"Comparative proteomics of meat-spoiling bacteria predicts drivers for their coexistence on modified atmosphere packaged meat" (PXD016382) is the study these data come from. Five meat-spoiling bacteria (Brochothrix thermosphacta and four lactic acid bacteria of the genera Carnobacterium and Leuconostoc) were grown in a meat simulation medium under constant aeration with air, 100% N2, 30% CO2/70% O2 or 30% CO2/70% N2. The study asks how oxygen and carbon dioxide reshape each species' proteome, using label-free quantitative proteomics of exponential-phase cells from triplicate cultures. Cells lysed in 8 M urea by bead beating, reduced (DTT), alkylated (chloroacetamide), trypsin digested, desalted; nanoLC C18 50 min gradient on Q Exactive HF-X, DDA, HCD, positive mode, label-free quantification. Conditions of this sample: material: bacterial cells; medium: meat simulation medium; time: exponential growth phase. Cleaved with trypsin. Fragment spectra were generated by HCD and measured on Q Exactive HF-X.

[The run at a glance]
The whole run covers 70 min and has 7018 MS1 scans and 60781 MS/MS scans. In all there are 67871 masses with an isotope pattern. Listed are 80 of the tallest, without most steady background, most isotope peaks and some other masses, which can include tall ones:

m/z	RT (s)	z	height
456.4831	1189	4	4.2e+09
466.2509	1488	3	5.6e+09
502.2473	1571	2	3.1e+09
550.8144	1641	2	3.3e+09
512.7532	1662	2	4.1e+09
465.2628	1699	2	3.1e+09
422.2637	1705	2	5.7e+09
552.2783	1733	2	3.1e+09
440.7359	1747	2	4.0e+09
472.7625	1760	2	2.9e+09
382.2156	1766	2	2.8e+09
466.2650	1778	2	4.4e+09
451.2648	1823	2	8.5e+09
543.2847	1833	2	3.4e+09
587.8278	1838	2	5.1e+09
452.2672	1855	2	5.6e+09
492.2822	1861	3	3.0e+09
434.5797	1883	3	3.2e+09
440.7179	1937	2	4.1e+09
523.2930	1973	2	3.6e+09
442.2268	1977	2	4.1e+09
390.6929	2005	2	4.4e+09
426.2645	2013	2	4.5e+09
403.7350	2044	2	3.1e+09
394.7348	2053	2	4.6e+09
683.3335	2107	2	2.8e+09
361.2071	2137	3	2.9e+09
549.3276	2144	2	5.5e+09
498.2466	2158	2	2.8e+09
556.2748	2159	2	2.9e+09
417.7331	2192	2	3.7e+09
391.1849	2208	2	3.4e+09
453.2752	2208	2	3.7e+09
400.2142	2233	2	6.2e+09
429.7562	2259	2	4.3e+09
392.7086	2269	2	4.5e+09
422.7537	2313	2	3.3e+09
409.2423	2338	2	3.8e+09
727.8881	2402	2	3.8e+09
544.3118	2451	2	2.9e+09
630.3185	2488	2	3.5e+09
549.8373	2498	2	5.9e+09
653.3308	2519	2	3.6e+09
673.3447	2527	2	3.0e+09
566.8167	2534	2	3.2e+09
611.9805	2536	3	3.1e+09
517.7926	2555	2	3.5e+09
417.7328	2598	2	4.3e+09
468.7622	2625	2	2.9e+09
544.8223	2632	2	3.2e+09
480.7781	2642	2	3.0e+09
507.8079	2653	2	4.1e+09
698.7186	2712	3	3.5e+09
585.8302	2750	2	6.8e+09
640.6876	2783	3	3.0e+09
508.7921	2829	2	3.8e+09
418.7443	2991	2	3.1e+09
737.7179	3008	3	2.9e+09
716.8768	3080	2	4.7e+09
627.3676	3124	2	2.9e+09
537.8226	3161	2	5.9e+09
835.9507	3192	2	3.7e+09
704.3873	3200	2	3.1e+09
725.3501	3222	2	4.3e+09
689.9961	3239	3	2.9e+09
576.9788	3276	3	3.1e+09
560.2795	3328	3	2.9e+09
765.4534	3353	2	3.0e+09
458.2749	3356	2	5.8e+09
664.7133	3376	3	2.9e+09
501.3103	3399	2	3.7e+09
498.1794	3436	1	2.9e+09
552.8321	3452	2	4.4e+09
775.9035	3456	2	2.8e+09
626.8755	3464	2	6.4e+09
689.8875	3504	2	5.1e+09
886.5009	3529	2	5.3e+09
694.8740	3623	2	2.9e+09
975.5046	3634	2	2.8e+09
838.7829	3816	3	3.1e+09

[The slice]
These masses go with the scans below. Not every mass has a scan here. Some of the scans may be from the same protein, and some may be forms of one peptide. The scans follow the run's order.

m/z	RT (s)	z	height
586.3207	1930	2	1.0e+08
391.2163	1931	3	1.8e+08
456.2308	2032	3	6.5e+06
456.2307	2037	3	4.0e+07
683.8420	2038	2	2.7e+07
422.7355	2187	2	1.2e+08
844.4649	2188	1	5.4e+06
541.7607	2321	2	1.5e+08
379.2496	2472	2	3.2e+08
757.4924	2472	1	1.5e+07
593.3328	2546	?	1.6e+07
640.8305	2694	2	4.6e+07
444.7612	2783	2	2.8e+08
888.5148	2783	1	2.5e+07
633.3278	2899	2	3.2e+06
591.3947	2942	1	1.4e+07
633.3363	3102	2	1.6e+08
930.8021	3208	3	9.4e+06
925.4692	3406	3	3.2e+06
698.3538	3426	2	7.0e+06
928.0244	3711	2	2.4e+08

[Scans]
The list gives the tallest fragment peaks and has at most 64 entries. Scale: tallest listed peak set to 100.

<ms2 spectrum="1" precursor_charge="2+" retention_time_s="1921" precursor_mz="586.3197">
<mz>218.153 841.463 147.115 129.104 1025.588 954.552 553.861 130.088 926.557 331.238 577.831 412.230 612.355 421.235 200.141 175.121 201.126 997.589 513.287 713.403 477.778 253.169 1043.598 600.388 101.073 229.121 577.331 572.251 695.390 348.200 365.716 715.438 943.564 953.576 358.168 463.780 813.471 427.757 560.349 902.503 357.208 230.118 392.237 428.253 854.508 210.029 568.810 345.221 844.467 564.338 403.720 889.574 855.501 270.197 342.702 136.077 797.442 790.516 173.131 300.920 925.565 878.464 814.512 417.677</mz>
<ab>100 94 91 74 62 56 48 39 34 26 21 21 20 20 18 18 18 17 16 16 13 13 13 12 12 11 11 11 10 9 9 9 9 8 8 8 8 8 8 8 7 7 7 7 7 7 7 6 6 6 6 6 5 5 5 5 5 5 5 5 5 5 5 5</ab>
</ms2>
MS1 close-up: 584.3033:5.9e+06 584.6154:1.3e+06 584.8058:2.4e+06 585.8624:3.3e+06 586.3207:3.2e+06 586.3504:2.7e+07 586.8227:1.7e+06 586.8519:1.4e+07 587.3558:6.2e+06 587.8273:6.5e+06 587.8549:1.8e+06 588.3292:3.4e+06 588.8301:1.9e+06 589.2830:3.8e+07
Top hit: GNREDLAAGIR (prob. 0.90)
Protein: GatB/YqeY domain-containing protein (KII88_07645, A0AB35G0Q6)
Fragment ions: 175.121: y1+; 270.197: y2-H2O+; 345.221: y3+; 572.251: b5+; 600.388: y6+; 844.467: y8+

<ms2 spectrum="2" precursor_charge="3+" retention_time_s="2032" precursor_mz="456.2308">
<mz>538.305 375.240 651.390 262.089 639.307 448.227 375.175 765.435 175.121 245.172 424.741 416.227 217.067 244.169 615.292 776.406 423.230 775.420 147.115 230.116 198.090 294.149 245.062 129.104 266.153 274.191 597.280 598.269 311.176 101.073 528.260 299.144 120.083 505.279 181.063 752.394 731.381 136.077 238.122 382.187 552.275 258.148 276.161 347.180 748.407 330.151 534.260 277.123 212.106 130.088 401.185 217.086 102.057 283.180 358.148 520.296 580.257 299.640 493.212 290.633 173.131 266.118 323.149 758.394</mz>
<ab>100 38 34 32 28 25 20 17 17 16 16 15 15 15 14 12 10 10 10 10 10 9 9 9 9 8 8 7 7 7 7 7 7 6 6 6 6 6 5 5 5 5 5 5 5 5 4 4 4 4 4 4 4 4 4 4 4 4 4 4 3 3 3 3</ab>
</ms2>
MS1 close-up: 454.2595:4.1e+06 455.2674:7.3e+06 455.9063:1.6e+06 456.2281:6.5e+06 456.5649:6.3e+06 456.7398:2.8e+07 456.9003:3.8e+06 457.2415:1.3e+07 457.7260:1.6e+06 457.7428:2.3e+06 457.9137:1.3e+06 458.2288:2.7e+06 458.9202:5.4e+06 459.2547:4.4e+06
Top hit: QRNESLSEFEK (prob. 0.99)
Protein: a variant or close relative of GatB/YqeY domain-containing protein (KII88_07645, A0AB35G0Q6)
Fragment ions: 101.073: a1+; 102.057: Imm-E; 120.083: Imm-F; 129.104: y1-H2O+; 130.088: y1-NH3+; 147.115: y1+; 258.148: y2-H2O+; 276.161: y2+; 299.144: b5-H2O++; 299.640: b5-NH3++; 382.187: b3-NH3+; 423.230: y3+; 528.260: b4+; 534.260: y4-H2O+; 552.275: y4+; 597.280: b5-H2O+; 598.269: b5-NH3+; 615.292: b5+; 639.307: y5+; 752.394: y6+
Likely also present: M[Oxidation]NIYTVR/2 at m/z 456.74, with 175.121: y1+; 262.089: b2+; 274.191: y2+; 375.175: b3+; 375.240: y3+; 538.305: y4+; 651.390: y5+; 765.435: y6+

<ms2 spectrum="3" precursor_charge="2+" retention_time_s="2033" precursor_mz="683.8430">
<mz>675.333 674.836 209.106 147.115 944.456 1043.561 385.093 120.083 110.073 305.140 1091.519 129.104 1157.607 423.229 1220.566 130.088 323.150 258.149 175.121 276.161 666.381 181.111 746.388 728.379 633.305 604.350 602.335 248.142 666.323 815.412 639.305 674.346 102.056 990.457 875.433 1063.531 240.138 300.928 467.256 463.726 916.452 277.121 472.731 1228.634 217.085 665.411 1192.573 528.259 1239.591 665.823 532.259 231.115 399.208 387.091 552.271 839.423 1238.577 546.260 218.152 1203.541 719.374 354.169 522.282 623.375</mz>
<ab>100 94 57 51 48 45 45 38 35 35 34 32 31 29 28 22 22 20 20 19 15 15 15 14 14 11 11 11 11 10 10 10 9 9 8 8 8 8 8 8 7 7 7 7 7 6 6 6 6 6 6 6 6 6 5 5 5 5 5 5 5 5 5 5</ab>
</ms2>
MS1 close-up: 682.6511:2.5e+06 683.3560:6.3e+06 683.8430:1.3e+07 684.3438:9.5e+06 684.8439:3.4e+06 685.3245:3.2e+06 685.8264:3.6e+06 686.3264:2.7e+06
The same neutral mass as scan 2, in a different charge state and at about the same time. The peaks in common include scan 2's b4+, y1+, y2+, y3+, y4+ and y5+.
Top hit: QRNESLSEFEK (prob. 0.99)
Protein: a variant or close relative of GatB/YqeY domain-containing protein (KII88_07645, A0AB35G0Q6)
Fragment ions: 102.056: Imm-E; 120.083: Imm-F; 129.104: y1-H2O+; 130.088: y1-NH3+; 147.115: y1+; 217.085: internal ES; 258.149: y2-H2O+; 276.161: y2+; 277.121: internal EF; 399.208: b3+; 423.229: y3+; 463.726: b8-H2O++; 472.731: b8++; 528.259: b4+; 546.260: b9++; 552.271: y4+; 639.305: y5+; 674.836: precursor-H2O++; 675.333: precursor-NH3++; 728.379: b6+; 815.412: b7+; 839.423: y7+; 916.452: a8+; 944.456: b8+; 1063.531: a9+; 1091.519: b9+; 1192.573: a10+; 1203.541: b10-NH3+; 1220.566: b10+
Likely also present: HANPNLDVSVGSR/2 at m/z 683.36, with 175.121: y1+; 209.106: b2+; 323.150: b3+; 604.350: y6+; 719.374: y7+; 1043.561: y10+; 1157.607: y11+; 1228.634: y12+

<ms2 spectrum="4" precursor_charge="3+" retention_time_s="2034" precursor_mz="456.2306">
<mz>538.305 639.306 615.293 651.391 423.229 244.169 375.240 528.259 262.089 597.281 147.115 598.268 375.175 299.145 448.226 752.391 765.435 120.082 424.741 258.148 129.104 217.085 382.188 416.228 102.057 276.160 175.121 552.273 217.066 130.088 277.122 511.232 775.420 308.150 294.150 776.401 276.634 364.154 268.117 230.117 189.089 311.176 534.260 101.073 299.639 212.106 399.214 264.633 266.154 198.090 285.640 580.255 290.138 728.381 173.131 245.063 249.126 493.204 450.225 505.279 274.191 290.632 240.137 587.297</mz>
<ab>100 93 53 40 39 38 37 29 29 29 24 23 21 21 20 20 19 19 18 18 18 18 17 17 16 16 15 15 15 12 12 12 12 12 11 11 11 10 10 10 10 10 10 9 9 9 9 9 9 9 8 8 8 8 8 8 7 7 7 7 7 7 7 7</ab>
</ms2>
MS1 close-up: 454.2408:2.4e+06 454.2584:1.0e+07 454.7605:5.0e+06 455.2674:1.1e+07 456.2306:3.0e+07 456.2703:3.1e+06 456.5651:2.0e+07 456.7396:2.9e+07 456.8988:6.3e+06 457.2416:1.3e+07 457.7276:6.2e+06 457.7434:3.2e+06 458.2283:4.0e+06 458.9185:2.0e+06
The same precursor as scan 2 and at about the same time. Recurring here: that scan's b4+, b5+, y1+, y2+, y3+, y4+, y5+ and y6+.
Top hit: QRNESLSEFEK (prob. 0.99)
Protein: a variant or close relative of GatB/YqeY domain-containing protein (KII88_07645, A0AB35G0Q6)
Fragment ions: 101.073: a1+; 102.057: Imm-E; 120.082: Imm-F; 129.104: y1-H2O+; 130.088: y1-NH3+; 147.115: y1+; 189.089: internal ES-CO; 217.085: internal ES; 249.126: internal EF-CO; 258.148: y2-H2O+; 264.633: b4++; 276.160: y2+; 277.122: internal EF; 299.145: b5-H2O++; 299.639: b5-NH3++; 308.150: b5++; 364.154: internal SEF; 382.188: b3-NH3+; 399.214: b3+; 423.229: y3+; 450.225: precursor-H2O+++; 511.232: b4-NH3+; 528.259: b4+; 534.260: y4-H2O+; 552.273: y4+; 587.297: a5+; 597.281: b5-H2O+; 598.268: b5-NH3+; 615.293: b5+; 639.306: y5+; 728.381: b6+; 752.391: y6+
Likely also present: M[Oxidation]NIYTVR/2 at m/z 456.74, with 175.121: y1+; 262.089: b2+; 274.191: y2+; 375.175: b3+; 375.240: y3+; 538.305: y4+; 651.391: y5+; 765.435: y6+

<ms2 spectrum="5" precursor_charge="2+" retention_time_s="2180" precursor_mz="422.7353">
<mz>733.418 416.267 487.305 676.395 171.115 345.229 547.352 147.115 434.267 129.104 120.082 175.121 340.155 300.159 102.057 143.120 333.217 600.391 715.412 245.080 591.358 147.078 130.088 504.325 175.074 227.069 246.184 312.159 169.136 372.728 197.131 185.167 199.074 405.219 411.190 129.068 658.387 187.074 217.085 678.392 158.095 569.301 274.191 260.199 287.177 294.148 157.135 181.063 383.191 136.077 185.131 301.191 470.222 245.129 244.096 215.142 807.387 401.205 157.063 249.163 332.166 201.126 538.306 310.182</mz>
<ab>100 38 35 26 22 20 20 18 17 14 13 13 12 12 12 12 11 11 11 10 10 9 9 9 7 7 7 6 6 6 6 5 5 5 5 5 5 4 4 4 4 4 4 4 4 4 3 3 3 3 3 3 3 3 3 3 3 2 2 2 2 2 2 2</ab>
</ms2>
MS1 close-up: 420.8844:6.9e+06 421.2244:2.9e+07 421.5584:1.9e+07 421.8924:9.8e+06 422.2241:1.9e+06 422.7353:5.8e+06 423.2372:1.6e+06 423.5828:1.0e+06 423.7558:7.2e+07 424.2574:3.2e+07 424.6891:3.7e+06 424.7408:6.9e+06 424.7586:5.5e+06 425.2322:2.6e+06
Against scan 1, the neutral mass is about 327.17 Da lighter. Shared peaks include scan 1's y1+, y3+ and y6+. Moved by the same mass: scan 1's b5+ to 245.080 (b2+ here).
Top hit: EDLAAGIR (prob. 0.99)
Protein: GatB/YqeY domain-containing protein (KII88_07645, A0AB35G0Q6)
Fragment ions: 102.057: a1+; 158.095: y1-NH3+; 175.121: y1+; 217.085: a2+; 227.069: b2-H2O+; 245.080: b2+; 300.159: internal DLA; 340.155: b3-H2O+; 345.229: y3+; 411.190: b4-H2O+; 416.267: y4+; 487.305: y5+; 600.391: y6+; 715.412: y7+

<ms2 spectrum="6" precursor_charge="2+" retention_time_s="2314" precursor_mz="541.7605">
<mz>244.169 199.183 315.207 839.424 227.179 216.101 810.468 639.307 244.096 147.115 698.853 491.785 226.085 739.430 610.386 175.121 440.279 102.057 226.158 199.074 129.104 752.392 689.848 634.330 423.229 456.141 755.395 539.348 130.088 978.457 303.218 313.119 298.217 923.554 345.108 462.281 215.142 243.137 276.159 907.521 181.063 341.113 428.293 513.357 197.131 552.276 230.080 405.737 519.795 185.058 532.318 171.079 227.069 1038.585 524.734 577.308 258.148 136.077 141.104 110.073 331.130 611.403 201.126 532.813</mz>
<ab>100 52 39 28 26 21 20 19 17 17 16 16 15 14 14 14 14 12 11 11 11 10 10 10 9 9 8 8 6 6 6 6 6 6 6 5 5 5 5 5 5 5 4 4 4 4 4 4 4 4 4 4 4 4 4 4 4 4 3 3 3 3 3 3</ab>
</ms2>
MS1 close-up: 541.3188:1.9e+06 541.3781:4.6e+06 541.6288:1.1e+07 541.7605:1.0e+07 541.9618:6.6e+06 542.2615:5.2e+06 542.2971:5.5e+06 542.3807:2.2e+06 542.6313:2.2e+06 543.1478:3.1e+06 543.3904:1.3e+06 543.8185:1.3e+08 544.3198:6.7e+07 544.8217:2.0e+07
Relative to scan 4, this peptide measures about 284.16 Da lighter. Shared peaks include that scan's y1+, y2+, y3+, y4+, y5+ and y6+. Moved by the same mass: scan 4's b4+ to 244.096 (b2+ here), b5+ to 331.130 (b3+ here).
Top hit: NESLSEFEK (prob. 0.99)
Protein: a variant or close relative of GatB/YqeY domain-containing protein (KII88_07645, A0AB35G0Q6)
Fragment ions: 102.057: Imm-E; 129.104: y1-H2O+; 130.088: y1-NH3+; 147.115: y1+; 216.101: a2+; 226.085: b2-H2O+; 227.069: b2-NH3+; 244.096: b2+; 258.148: y2-H2O+; 276.159: y2+; 313.119: b3-H2O+; 331.130: b3+; 423.229: y3+; 552.276: y4+; 639.307: y5+; 752.392: y6+; 839.424: y7+

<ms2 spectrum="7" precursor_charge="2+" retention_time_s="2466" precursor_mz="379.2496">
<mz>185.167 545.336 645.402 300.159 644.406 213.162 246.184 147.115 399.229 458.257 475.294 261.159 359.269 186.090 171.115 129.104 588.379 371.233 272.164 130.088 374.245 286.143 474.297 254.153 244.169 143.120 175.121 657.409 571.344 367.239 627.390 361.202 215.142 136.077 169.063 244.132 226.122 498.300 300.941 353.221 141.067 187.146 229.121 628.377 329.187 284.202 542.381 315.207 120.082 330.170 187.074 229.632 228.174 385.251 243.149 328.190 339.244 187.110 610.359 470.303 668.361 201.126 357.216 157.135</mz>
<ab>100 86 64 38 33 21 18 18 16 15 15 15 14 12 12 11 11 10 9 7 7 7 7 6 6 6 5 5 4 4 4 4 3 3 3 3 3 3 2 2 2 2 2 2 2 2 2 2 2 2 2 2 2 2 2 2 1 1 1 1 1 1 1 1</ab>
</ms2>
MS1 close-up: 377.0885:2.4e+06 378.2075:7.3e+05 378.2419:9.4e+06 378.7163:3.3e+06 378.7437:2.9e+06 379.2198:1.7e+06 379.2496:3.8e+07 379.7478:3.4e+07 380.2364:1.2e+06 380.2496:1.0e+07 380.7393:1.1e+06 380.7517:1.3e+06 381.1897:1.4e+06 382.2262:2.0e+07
Top hit: LVADLVK (prob. 0.99)
Protein: GatB/YqeY domain-containing protein (KII88_07645, A0AB35G0Q6)
Fragment ions: 129.104: y1-H2O+; 130.088: y1-NH3+; 143.120: internal VA-CO; 147.115: y1+; 171.115: internal VA; 185.167: a2+; 187.074: internal AD; 201.126: internal DL-CO; 213.162: b2+; 228.174: y2-H2O+; 229.121: internal DL; 246.184: y2+; 284.202: b3+; 286.143: internal VAD; 300.159: internal ADL; 328.190: internal DLV; 359.269: y3+; 371.233: a4+; 399.229: b4+; 474.297: y4+; 545.336: y5+; 644.406: y6+

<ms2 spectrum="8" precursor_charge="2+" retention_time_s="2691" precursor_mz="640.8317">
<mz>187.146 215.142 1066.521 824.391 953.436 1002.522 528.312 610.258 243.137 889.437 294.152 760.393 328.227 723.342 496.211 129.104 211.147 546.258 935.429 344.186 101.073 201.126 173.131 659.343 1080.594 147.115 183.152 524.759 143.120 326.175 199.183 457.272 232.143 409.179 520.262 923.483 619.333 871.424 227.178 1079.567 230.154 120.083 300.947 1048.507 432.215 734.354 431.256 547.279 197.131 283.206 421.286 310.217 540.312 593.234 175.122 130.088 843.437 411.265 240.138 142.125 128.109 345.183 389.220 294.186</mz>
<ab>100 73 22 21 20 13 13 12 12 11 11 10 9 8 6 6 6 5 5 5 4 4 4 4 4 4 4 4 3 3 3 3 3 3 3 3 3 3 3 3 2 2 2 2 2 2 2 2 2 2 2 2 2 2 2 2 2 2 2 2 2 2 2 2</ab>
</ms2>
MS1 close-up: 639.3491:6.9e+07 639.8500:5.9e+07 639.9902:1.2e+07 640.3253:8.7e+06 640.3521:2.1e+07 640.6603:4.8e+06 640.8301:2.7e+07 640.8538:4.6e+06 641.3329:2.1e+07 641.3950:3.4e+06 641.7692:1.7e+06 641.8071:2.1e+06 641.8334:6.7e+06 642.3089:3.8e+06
Top hit: TLLETLNSDM[Oxidation]K (prob. 0.99)
Protein: GatB/YqeY domain-containing protein (KII88_07645, A0AB35G0Q6)
Fragment ions: 129.104: y1-H2O+; 130.088: y1-NH3+; 147.115: y1+; 187.146: a2+; 197.131: b2-H2O+; 199.183: internal LL-CO; 215.142: b2+; 227.178: internal LL; 230.154: y2-CH4SO+; 243.137: internal LE; 294.152: y2+; 310.217: b3-H2O+; 326.175: internal LET-H2O; 328.227: b3+; 344.186: internal LET; 345.183: y3-CH4SO+; 409.179: y3+; 432.215: y4-CH4SO+; 457.272: b4+; 496.211: y4+; 524.759: y9-H2O++; 540.312: b5-H2O+; 546.258: y5-CH4SO+; 593.234: y5-NH3+; 610.258: y5+; 659.343: y6-CH4SO+; 723.342: y6+; 760.393: y7-CH4SO+; 824.391: y7+; 889.437: y8-CH4SO+; 935.429: y8-H2O+; 953.436: y8+; 1002.522: y9-CH4SO+; 1048.507: y9-H2O+; 1066.521: y9+

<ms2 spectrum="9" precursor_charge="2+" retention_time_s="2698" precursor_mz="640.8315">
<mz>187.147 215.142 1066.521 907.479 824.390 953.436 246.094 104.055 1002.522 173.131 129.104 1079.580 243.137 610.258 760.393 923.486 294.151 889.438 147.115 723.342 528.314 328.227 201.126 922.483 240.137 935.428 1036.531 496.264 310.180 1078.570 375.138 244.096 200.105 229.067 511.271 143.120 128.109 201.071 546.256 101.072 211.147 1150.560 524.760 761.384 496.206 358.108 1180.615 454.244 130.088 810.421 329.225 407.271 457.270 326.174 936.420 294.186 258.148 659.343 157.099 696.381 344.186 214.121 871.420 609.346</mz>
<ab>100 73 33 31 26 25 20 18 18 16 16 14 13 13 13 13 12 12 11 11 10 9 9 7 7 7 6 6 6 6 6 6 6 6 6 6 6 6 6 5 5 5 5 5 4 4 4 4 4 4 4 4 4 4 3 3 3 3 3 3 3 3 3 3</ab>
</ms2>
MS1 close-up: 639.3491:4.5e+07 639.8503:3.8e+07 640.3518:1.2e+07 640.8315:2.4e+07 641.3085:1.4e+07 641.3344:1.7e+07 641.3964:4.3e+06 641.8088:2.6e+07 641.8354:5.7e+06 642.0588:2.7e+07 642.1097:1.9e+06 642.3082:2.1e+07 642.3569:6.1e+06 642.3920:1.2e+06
Same precursor as scan 8 and at about the same time. Shared peaks include scan 8's b4+, y1+, y2+, y5+, y6+, y7+, y8+ and y9+.
Top hit: TLLETLNSDM[Oxidation]K (prob. 0.99)
Protein: GatB/YqeY domain-containing protein (KII88_07645, A0AB35G0Q6)
Fragment ions: 104.055: Imm-M; 129.104: y1-H2O+; 130.088: y1-NH3+; 147.115: y1+; 187.147: a2+; 215.142: b2+; 243.137: internal LE; 294.151: y2+; 326.174: internal LET-H2O; 328.227: b3+; 344.186: internal LET; 457.270: b4+; 524.760: y9-H2O++; 546.256: y5-CH4SO+; 610.258: y5+; 659.343: y6-CH4SO+; 723.342: y6+; 760.393: y7-CH4SO+; 824.390: y7+; 889.438: y8-CH4SO+; 935.428: y8-H2O+; 953.436: y8+; 1002.522: y9-CH4SO+; 1066.521: y9+
Likely also present: MNEPNSLWYK/2 at m/z 641.31, with 246.094: b2+; 310.180: y2+; 375.138: b3+; 496.264: y3+; 609.346: y4+; 696.381: y5+; 810.421: y6+; 907.479: y7+; 1150.560: y9+

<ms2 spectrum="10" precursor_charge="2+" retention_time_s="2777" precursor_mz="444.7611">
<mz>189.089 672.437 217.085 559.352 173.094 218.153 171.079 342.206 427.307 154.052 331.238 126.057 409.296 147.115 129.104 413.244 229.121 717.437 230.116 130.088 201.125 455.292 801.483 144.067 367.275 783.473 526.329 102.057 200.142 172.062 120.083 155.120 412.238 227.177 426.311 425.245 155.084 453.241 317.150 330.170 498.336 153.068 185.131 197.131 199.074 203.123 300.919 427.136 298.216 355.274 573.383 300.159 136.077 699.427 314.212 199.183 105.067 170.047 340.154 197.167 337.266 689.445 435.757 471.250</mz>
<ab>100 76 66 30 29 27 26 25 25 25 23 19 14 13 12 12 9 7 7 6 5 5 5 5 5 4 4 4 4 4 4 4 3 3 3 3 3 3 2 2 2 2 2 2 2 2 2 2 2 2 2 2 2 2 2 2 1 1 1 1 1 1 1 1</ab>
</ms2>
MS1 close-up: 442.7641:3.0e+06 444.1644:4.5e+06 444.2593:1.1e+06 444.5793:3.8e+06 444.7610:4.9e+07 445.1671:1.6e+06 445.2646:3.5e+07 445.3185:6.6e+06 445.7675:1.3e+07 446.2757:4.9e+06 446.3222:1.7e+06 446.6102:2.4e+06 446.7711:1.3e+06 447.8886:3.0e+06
Top hit: SELDILAK (prob. 0.99)
Protein: GatB/YqeY domain-containing protein (KII88_07645, A0AB35G0Q6)
Fragment ions: 102.057: Imm-E; 129.104: y1-H2O+; 130.088: y1-NH3+; 147.115: y1+; 185.131: internal LA; 189.089: a2+; 199.074: b2-H2O+; 199.183: internal IL-CO; 200.142: y2-H2O+; 201.125: y2-NH3+; 217.085: b2+; 218.153: y2+; 227.177: internal IL; 229.121: internal LD; 298.216: internal ILA; 314.212: y3-NH3+; 330.170: b3+; 331.238: y3+; 342.206: internal LDI; 413.244: internal DILA; 426.311: y4-H2O+; 435.757: precursor-H2O++; 455.292: internal LDIL; 471.250: internal ELDI; 559.352: y5+; 672.437: y6+; 783.473: y7-H2O+; 801.483: y7+

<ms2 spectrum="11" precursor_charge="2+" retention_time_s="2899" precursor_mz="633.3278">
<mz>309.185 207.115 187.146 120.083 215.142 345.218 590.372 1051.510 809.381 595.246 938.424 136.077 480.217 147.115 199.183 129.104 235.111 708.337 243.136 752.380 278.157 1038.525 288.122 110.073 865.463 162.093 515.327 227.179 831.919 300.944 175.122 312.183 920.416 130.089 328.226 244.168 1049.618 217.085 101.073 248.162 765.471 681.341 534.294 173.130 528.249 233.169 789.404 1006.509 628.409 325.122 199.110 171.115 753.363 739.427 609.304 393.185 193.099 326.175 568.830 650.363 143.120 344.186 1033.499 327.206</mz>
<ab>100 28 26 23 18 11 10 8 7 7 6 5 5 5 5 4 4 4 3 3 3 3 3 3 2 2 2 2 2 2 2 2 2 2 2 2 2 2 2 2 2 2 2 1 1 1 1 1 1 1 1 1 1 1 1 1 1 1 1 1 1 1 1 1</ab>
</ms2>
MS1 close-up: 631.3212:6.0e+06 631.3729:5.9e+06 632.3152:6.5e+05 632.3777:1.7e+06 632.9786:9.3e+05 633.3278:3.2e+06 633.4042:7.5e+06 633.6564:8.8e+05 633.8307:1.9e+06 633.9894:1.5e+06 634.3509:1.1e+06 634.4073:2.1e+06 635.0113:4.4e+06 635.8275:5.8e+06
Against scan 9, this peptide measures about 15.01 Da lighter. Recurring here: scan 9's b2+, b3+ and y1+. Moved by the same mass: scan 9's y5+ to 595.246, y6+ to 708.337, y7+ to 809.381, y8+ to 938.424, y9+ to 1051.510.
Top hit: TLLETLN[Deamidated]SDMK (prob. 0.99)
Protein: GatB/YqeY domain-containing protein (KII88_07645, A0AB35G0Q6)
Fragment ions: 129.104: y1-H2O+; 130.089: y1-NH3+; 147.115: y1+; 187.146: a2+; 215.142: b2+; 278.157: y2+; 326.175: internal LET-H2O; 328.226: b3+; 344.186: internal LET; 393.185: y3+; 480.217: y4+; 595.246: y5+; 708.337: y6+; 809.381: y7+; 920.416: y8-H2O+; 938.424: y8+; 1033.499: y9-H2O+; 1051.510: y9+

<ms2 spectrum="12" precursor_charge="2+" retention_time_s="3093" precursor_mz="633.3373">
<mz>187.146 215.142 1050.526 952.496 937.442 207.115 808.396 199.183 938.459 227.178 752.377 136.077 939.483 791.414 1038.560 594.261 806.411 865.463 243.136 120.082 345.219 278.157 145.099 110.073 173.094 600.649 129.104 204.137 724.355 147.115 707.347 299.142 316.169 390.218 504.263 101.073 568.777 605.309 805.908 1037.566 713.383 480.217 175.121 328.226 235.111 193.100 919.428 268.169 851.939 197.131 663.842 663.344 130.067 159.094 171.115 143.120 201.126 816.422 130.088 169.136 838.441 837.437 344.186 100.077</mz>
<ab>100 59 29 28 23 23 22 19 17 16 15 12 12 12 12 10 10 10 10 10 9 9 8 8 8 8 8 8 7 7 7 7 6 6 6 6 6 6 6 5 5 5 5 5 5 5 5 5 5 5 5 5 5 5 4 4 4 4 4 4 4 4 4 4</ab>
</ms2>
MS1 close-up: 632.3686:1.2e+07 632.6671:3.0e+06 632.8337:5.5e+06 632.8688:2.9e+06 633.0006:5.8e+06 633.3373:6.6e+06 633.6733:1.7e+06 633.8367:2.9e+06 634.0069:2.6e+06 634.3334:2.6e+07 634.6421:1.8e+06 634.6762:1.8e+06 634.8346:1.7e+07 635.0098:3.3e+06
Top hit: TLLETLNSDMK as its M+1 isotope (prob. 0.99)
Protein: GatB/YqeY domain-containing protein (KII88_07645, A0AB35G0Q6)
Fragment ions: 129.104: y1-H2O+; 130.088: y1-NH3+; 147.115: y1+; 187.146: a2+; 197.131: b2-H2O+; 199.183: internal LL-CO; 215.142: b2+; 227.178: internal LL; 243.136: internal LE; 278.157: y2+; 328.226: b3+; 344.186: internal LET; 480.217: y4+; 594.261: y5+; 707.347: y6+; 808.396: y7+; 919.428: y8-H2O+; 937.442: y8+; 1050.526: y9+

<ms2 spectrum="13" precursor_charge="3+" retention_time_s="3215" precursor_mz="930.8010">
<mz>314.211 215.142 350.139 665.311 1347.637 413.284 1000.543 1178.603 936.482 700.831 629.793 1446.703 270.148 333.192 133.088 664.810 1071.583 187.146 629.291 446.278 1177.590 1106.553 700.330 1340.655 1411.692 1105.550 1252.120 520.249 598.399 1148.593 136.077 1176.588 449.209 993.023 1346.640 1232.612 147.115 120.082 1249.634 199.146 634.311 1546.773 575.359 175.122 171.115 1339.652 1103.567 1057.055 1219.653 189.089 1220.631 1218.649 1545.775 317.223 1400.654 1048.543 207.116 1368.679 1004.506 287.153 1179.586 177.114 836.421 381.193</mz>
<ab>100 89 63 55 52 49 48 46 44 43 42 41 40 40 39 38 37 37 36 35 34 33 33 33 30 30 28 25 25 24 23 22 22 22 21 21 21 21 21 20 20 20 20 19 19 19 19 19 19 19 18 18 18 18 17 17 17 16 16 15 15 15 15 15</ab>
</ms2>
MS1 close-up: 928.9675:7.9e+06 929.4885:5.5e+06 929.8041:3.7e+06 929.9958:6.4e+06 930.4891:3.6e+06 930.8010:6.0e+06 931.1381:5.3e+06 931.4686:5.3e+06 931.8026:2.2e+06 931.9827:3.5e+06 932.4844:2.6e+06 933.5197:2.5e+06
Top hit: STVM[Oxidation]NEQISLGHDLTSDEELTVLSR (prob. 0.90)
Protein: GatB/YqeY domain-containing protein (KII88_07645, A0AB35G0Q6)
Fragment ions: 175.122: y1+; 189.089: b2+; 270.148: b3-H2O+; 575.359: y5+; 836.421: y15++; 936.482: y17++; 993.023: y18++; 1048.543: y19-NH3++; 1057.055: y19++; 1148.593: y10+; 1178.603: y21++; 1232.612: y11-NH3+; 1249.634: y11+; 1252.120: y22++
Likely also present: AYDVAYATADLAGDVTDK/2 at m/z 929.95, with 147.115: y1+; 350.139: b3+; 449.209: b4+; 520.249: b5+; 634.311: y6+; 1004.506: y10+; 1105.550: y11+; 1176.588: y12+; 1339.652: y13+

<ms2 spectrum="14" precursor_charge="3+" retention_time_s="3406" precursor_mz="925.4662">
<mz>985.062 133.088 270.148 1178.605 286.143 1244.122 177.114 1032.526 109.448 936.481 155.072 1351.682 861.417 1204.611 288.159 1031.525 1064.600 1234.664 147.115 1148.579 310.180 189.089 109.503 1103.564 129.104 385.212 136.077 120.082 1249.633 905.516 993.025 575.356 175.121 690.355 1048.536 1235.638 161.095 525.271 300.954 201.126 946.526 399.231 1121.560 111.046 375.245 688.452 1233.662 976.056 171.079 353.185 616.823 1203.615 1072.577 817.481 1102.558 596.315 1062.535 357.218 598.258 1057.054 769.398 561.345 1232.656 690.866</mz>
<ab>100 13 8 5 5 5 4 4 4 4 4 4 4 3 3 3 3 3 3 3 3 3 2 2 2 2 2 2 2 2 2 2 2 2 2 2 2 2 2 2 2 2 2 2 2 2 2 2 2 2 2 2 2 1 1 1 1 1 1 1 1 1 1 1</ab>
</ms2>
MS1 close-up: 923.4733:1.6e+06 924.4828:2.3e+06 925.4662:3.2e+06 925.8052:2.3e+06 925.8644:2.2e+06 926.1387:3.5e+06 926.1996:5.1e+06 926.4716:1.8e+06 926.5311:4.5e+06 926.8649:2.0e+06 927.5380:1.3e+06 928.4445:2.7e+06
Against scan 13, the neutral mass is about 16.00 Da lighter. Recurring here: that scan's y1+, y5+, y10+, y11+, y17++, y18++, y19++ and y21++. Moved by the same mass, divided by the ion's charge: that scan's y22++ to 1244.122.
Top hit: STVMNEQISLGHDLTSDEELTVLSR (prob. 0.99)
Protein: GatB/YqeY domain-containing protein (KII88_07645, A0AB35G0Q6)
Fragment ions: 161.095: a2+; 171.079: b2-H2O+; 175.121: y1+; 189.089: b2+; 270.148: b3-H2O+; 288.159: b3+; 375.245: y3+; 575.356: y5+; 688.452: y6+; 817.481: y7+; 936.481: y17++; 946.526: y8+; 993.025: y18++; 1048.536: y19-NH3++; 1057.054: y19++; 1103.564: b10+; 1121.560: y20++; 1148.579: y10+; 1178.605: y21++; 1244.122: y22++; 1249.633: y11+
Likely also present: VDAVIFTAGIGENDAVTR/2 at m/z 924.48, with 286.143: b3+; 385.212: b4+; 861.417: y8+; 1031.525: y10+; 1102.558: y11+; 1203.615: y12+

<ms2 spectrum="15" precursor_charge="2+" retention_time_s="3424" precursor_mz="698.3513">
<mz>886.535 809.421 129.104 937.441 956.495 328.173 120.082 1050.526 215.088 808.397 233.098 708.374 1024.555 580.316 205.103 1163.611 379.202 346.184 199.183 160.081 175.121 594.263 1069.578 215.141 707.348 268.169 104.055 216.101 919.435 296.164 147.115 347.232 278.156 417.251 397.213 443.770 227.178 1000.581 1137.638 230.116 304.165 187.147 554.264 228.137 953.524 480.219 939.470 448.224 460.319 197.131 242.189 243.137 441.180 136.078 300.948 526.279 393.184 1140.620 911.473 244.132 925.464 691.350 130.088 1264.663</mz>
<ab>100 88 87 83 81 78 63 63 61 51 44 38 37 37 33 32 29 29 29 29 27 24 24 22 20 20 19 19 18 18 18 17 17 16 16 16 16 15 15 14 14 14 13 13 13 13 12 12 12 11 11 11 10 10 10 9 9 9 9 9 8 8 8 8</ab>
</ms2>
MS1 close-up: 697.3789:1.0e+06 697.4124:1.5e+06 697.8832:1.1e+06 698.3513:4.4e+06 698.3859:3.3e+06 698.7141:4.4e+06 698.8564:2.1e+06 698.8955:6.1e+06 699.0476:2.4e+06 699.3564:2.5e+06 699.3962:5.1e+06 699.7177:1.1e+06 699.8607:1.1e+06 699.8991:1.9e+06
Relative to scan 11, this peptide measures about 130.05 Da heavier. The peaks in common include scan 11's y1+, y2+, y3+ and y4+.
Top hit: MTLLETLNSDMK (prob. 0.90)
Protein: GatB/YqeY domain-containing protein (KII88_07645, A0AB35G0Q6)
Fragment ions: 104.055: Imm-M; 129.104: y1-H2O+; 130.088: y1-NH3+; 147.115: y1+; 205.103: a2+; 215.088: b2-H2O+; 233.098: b2+; 278.156: y2+; 328.173: b3-H2O+; 346.184: b3+; 393.184: y3+; 480.219: y4+; 594.263: y5+; 707.348: y6+; 808.397: y7+; 919.435: y8-H2O+; 937.441: y8+; 1050.526: y9+; 1163.611: y10+; 1264.663: y11+

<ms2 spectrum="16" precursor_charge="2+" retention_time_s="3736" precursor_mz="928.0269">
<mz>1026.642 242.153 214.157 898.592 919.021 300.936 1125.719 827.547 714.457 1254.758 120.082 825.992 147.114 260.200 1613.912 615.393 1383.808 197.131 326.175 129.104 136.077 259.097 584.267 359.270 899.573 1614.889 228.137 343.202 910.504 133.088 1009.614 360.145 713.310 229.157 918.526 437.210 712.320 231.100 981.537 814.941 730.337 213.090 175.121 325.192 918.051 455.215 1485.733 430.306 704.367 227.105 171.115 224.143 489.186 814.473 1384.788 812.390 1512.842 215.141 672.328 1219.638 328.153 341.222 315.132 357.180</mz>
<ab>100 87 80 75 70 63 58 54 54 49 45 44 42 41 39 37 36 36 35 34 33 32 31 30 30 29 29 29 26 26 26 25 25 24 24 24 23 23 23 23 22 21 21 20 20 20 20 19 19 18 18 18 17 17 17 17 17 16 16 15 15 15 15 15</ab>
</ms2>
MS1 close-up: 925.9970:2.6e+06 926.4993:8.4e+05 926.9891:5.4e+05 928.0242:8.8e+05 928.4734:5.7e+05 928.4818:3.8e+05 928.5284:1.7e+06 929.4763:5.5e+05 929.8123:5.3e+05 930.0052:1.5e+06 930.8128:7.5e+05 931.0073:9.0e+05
Top hit: QLTEEEVQAIVNAAVLK (prob. 0.99)
Protein: GatB/YqeY domain-containing protein (KII88_07645, A0AB35G0Q6)
Fragment ions: 129.104: y1-H2O+; 147.114: y1+; 171.115: internal AV; 197.131: internal LT-H2O; 213.090: internal TE-H2O; 214.157: a2+; 215.141: internal LT; 224.143: b2-H2O+; 228.137: internal VQ; 231.100: internal TE; 242.153: b2+; 259.097: internal EE; 260.200: y2+; 325.192: b3-H2O+; 326.175: b3-NH3+; 343.202: b3+; 357.180: internal EVQ; 359.270: y3+; 360.145: internal TEE; 430.306: y4+; 455.215: b4-NH3+; 489.186: internal TEEE; 584.267: b5-NH3+; 615.393: y6+; 712.320: b6-H2O+; 713.310: b6-NH3+; 714.457: y7+; 730.337: b6+; 827.547: y8+; 898.592: y9+; 919.021: precursor-H2O++; 1009.614: y10-NH3+; 1026.642: y10+; 1125.719: y11+; 1254.758: y12+; 1383.808: y13+; 1512.842: y14+; 1613.912: y15+

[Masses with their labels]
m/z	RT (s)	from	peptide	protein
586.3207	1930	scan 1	GNREDLAAGIR	GatB/YqeY domain-containing protein (A0AB35G0Q6)
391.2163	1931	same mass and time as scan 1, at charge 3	GNREDLAAGIR	GatB/YqeY domain-containing protein (A0AB35G0Q6)
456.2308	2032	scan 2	QRNESLSEFEK	a variant or close relative of GatB/YqeY domain-containing protein (A0AB35G0Q6)
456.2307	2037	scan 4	QRNESLSEFEK	a variant or close relative of GatB/YqeY domain-containing protein (A0AB35G0Q6)
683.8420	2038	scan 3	QRNESLSEFEK	a variant or close relative of GatB/YqeY domain-containing protein (A0AB35G0Q6)
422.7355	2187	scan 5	EDLAAGIR	GatB/YqeY domain-containing protein (A0AB35G0Q6)
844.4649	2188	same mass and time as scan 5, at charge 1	EDLAAGIR	GatB/YqeY domain-containing protein (A0AB35G0Q6)
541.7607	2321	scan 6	NESLSEFEK	a variant or close relative of GatB/YqeY domain-containing protein (A0AB35G0Q6)
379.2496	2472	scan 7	LVADLVK	GatB/YqeY domain-containing protein (A0AB35G0Q6)
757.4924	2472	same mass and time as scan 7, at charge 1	LVADLVK	GatB/YqeY domain-containing protein (A0AB35G0Q6)
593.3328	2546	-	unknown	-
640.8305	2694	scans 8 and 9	TLLETLNSDM[Oxidation]K	GatB/YqeY domain-containing protein (A0AB35G0Q6)
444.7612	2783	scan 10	SELDILAK	GatB/YqeY domain-containing protein (A0AB35G0Q6)
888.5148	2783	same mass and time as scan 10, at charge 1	SELDILAK	GatB/YqeY domain-containing protein (A0AB35G0Q6)
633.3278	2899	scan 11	TLLETLN[Deamidated]SDMK	GatB/YqeY domain-containing protein (A0AB35G0Q6)
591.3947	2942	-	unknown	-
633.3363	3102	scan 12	TLLETLNSDMK as its M+1 isotope	GatB/YqeY domain-containing protein (A0AB35G0Q6)
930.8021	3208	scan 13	STVM[Oxidation]NEQISLGHDLTSDEELTVLSR	GatB/YqeY domain-containing protein (A0AB35G0Q6)
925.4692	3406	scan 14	STVMNEQISLGHDLTSDEELTVLSR	GatB/YqeY domain-containing protein (A0AB35G0Q6)
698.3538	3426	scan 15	MTLLETLNSDMK	GatB/YqeY domain-containing protein (A0AB35G0Q6)
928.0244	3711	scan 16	QLTEEEVQAIVNAAVLK	GatB/YqeY domain-containing protein (A0AB35G0Q6)

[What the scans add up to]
- Scans 1, 2, 3, 4, 5, 6, 7, 8, 9, 10, 11, 12, 13, 14, 15 and 16: 10 peptides of GatB/YqeY domain-containing protein (KII88_07645, A0AB35G0Q6) or of its close relatives.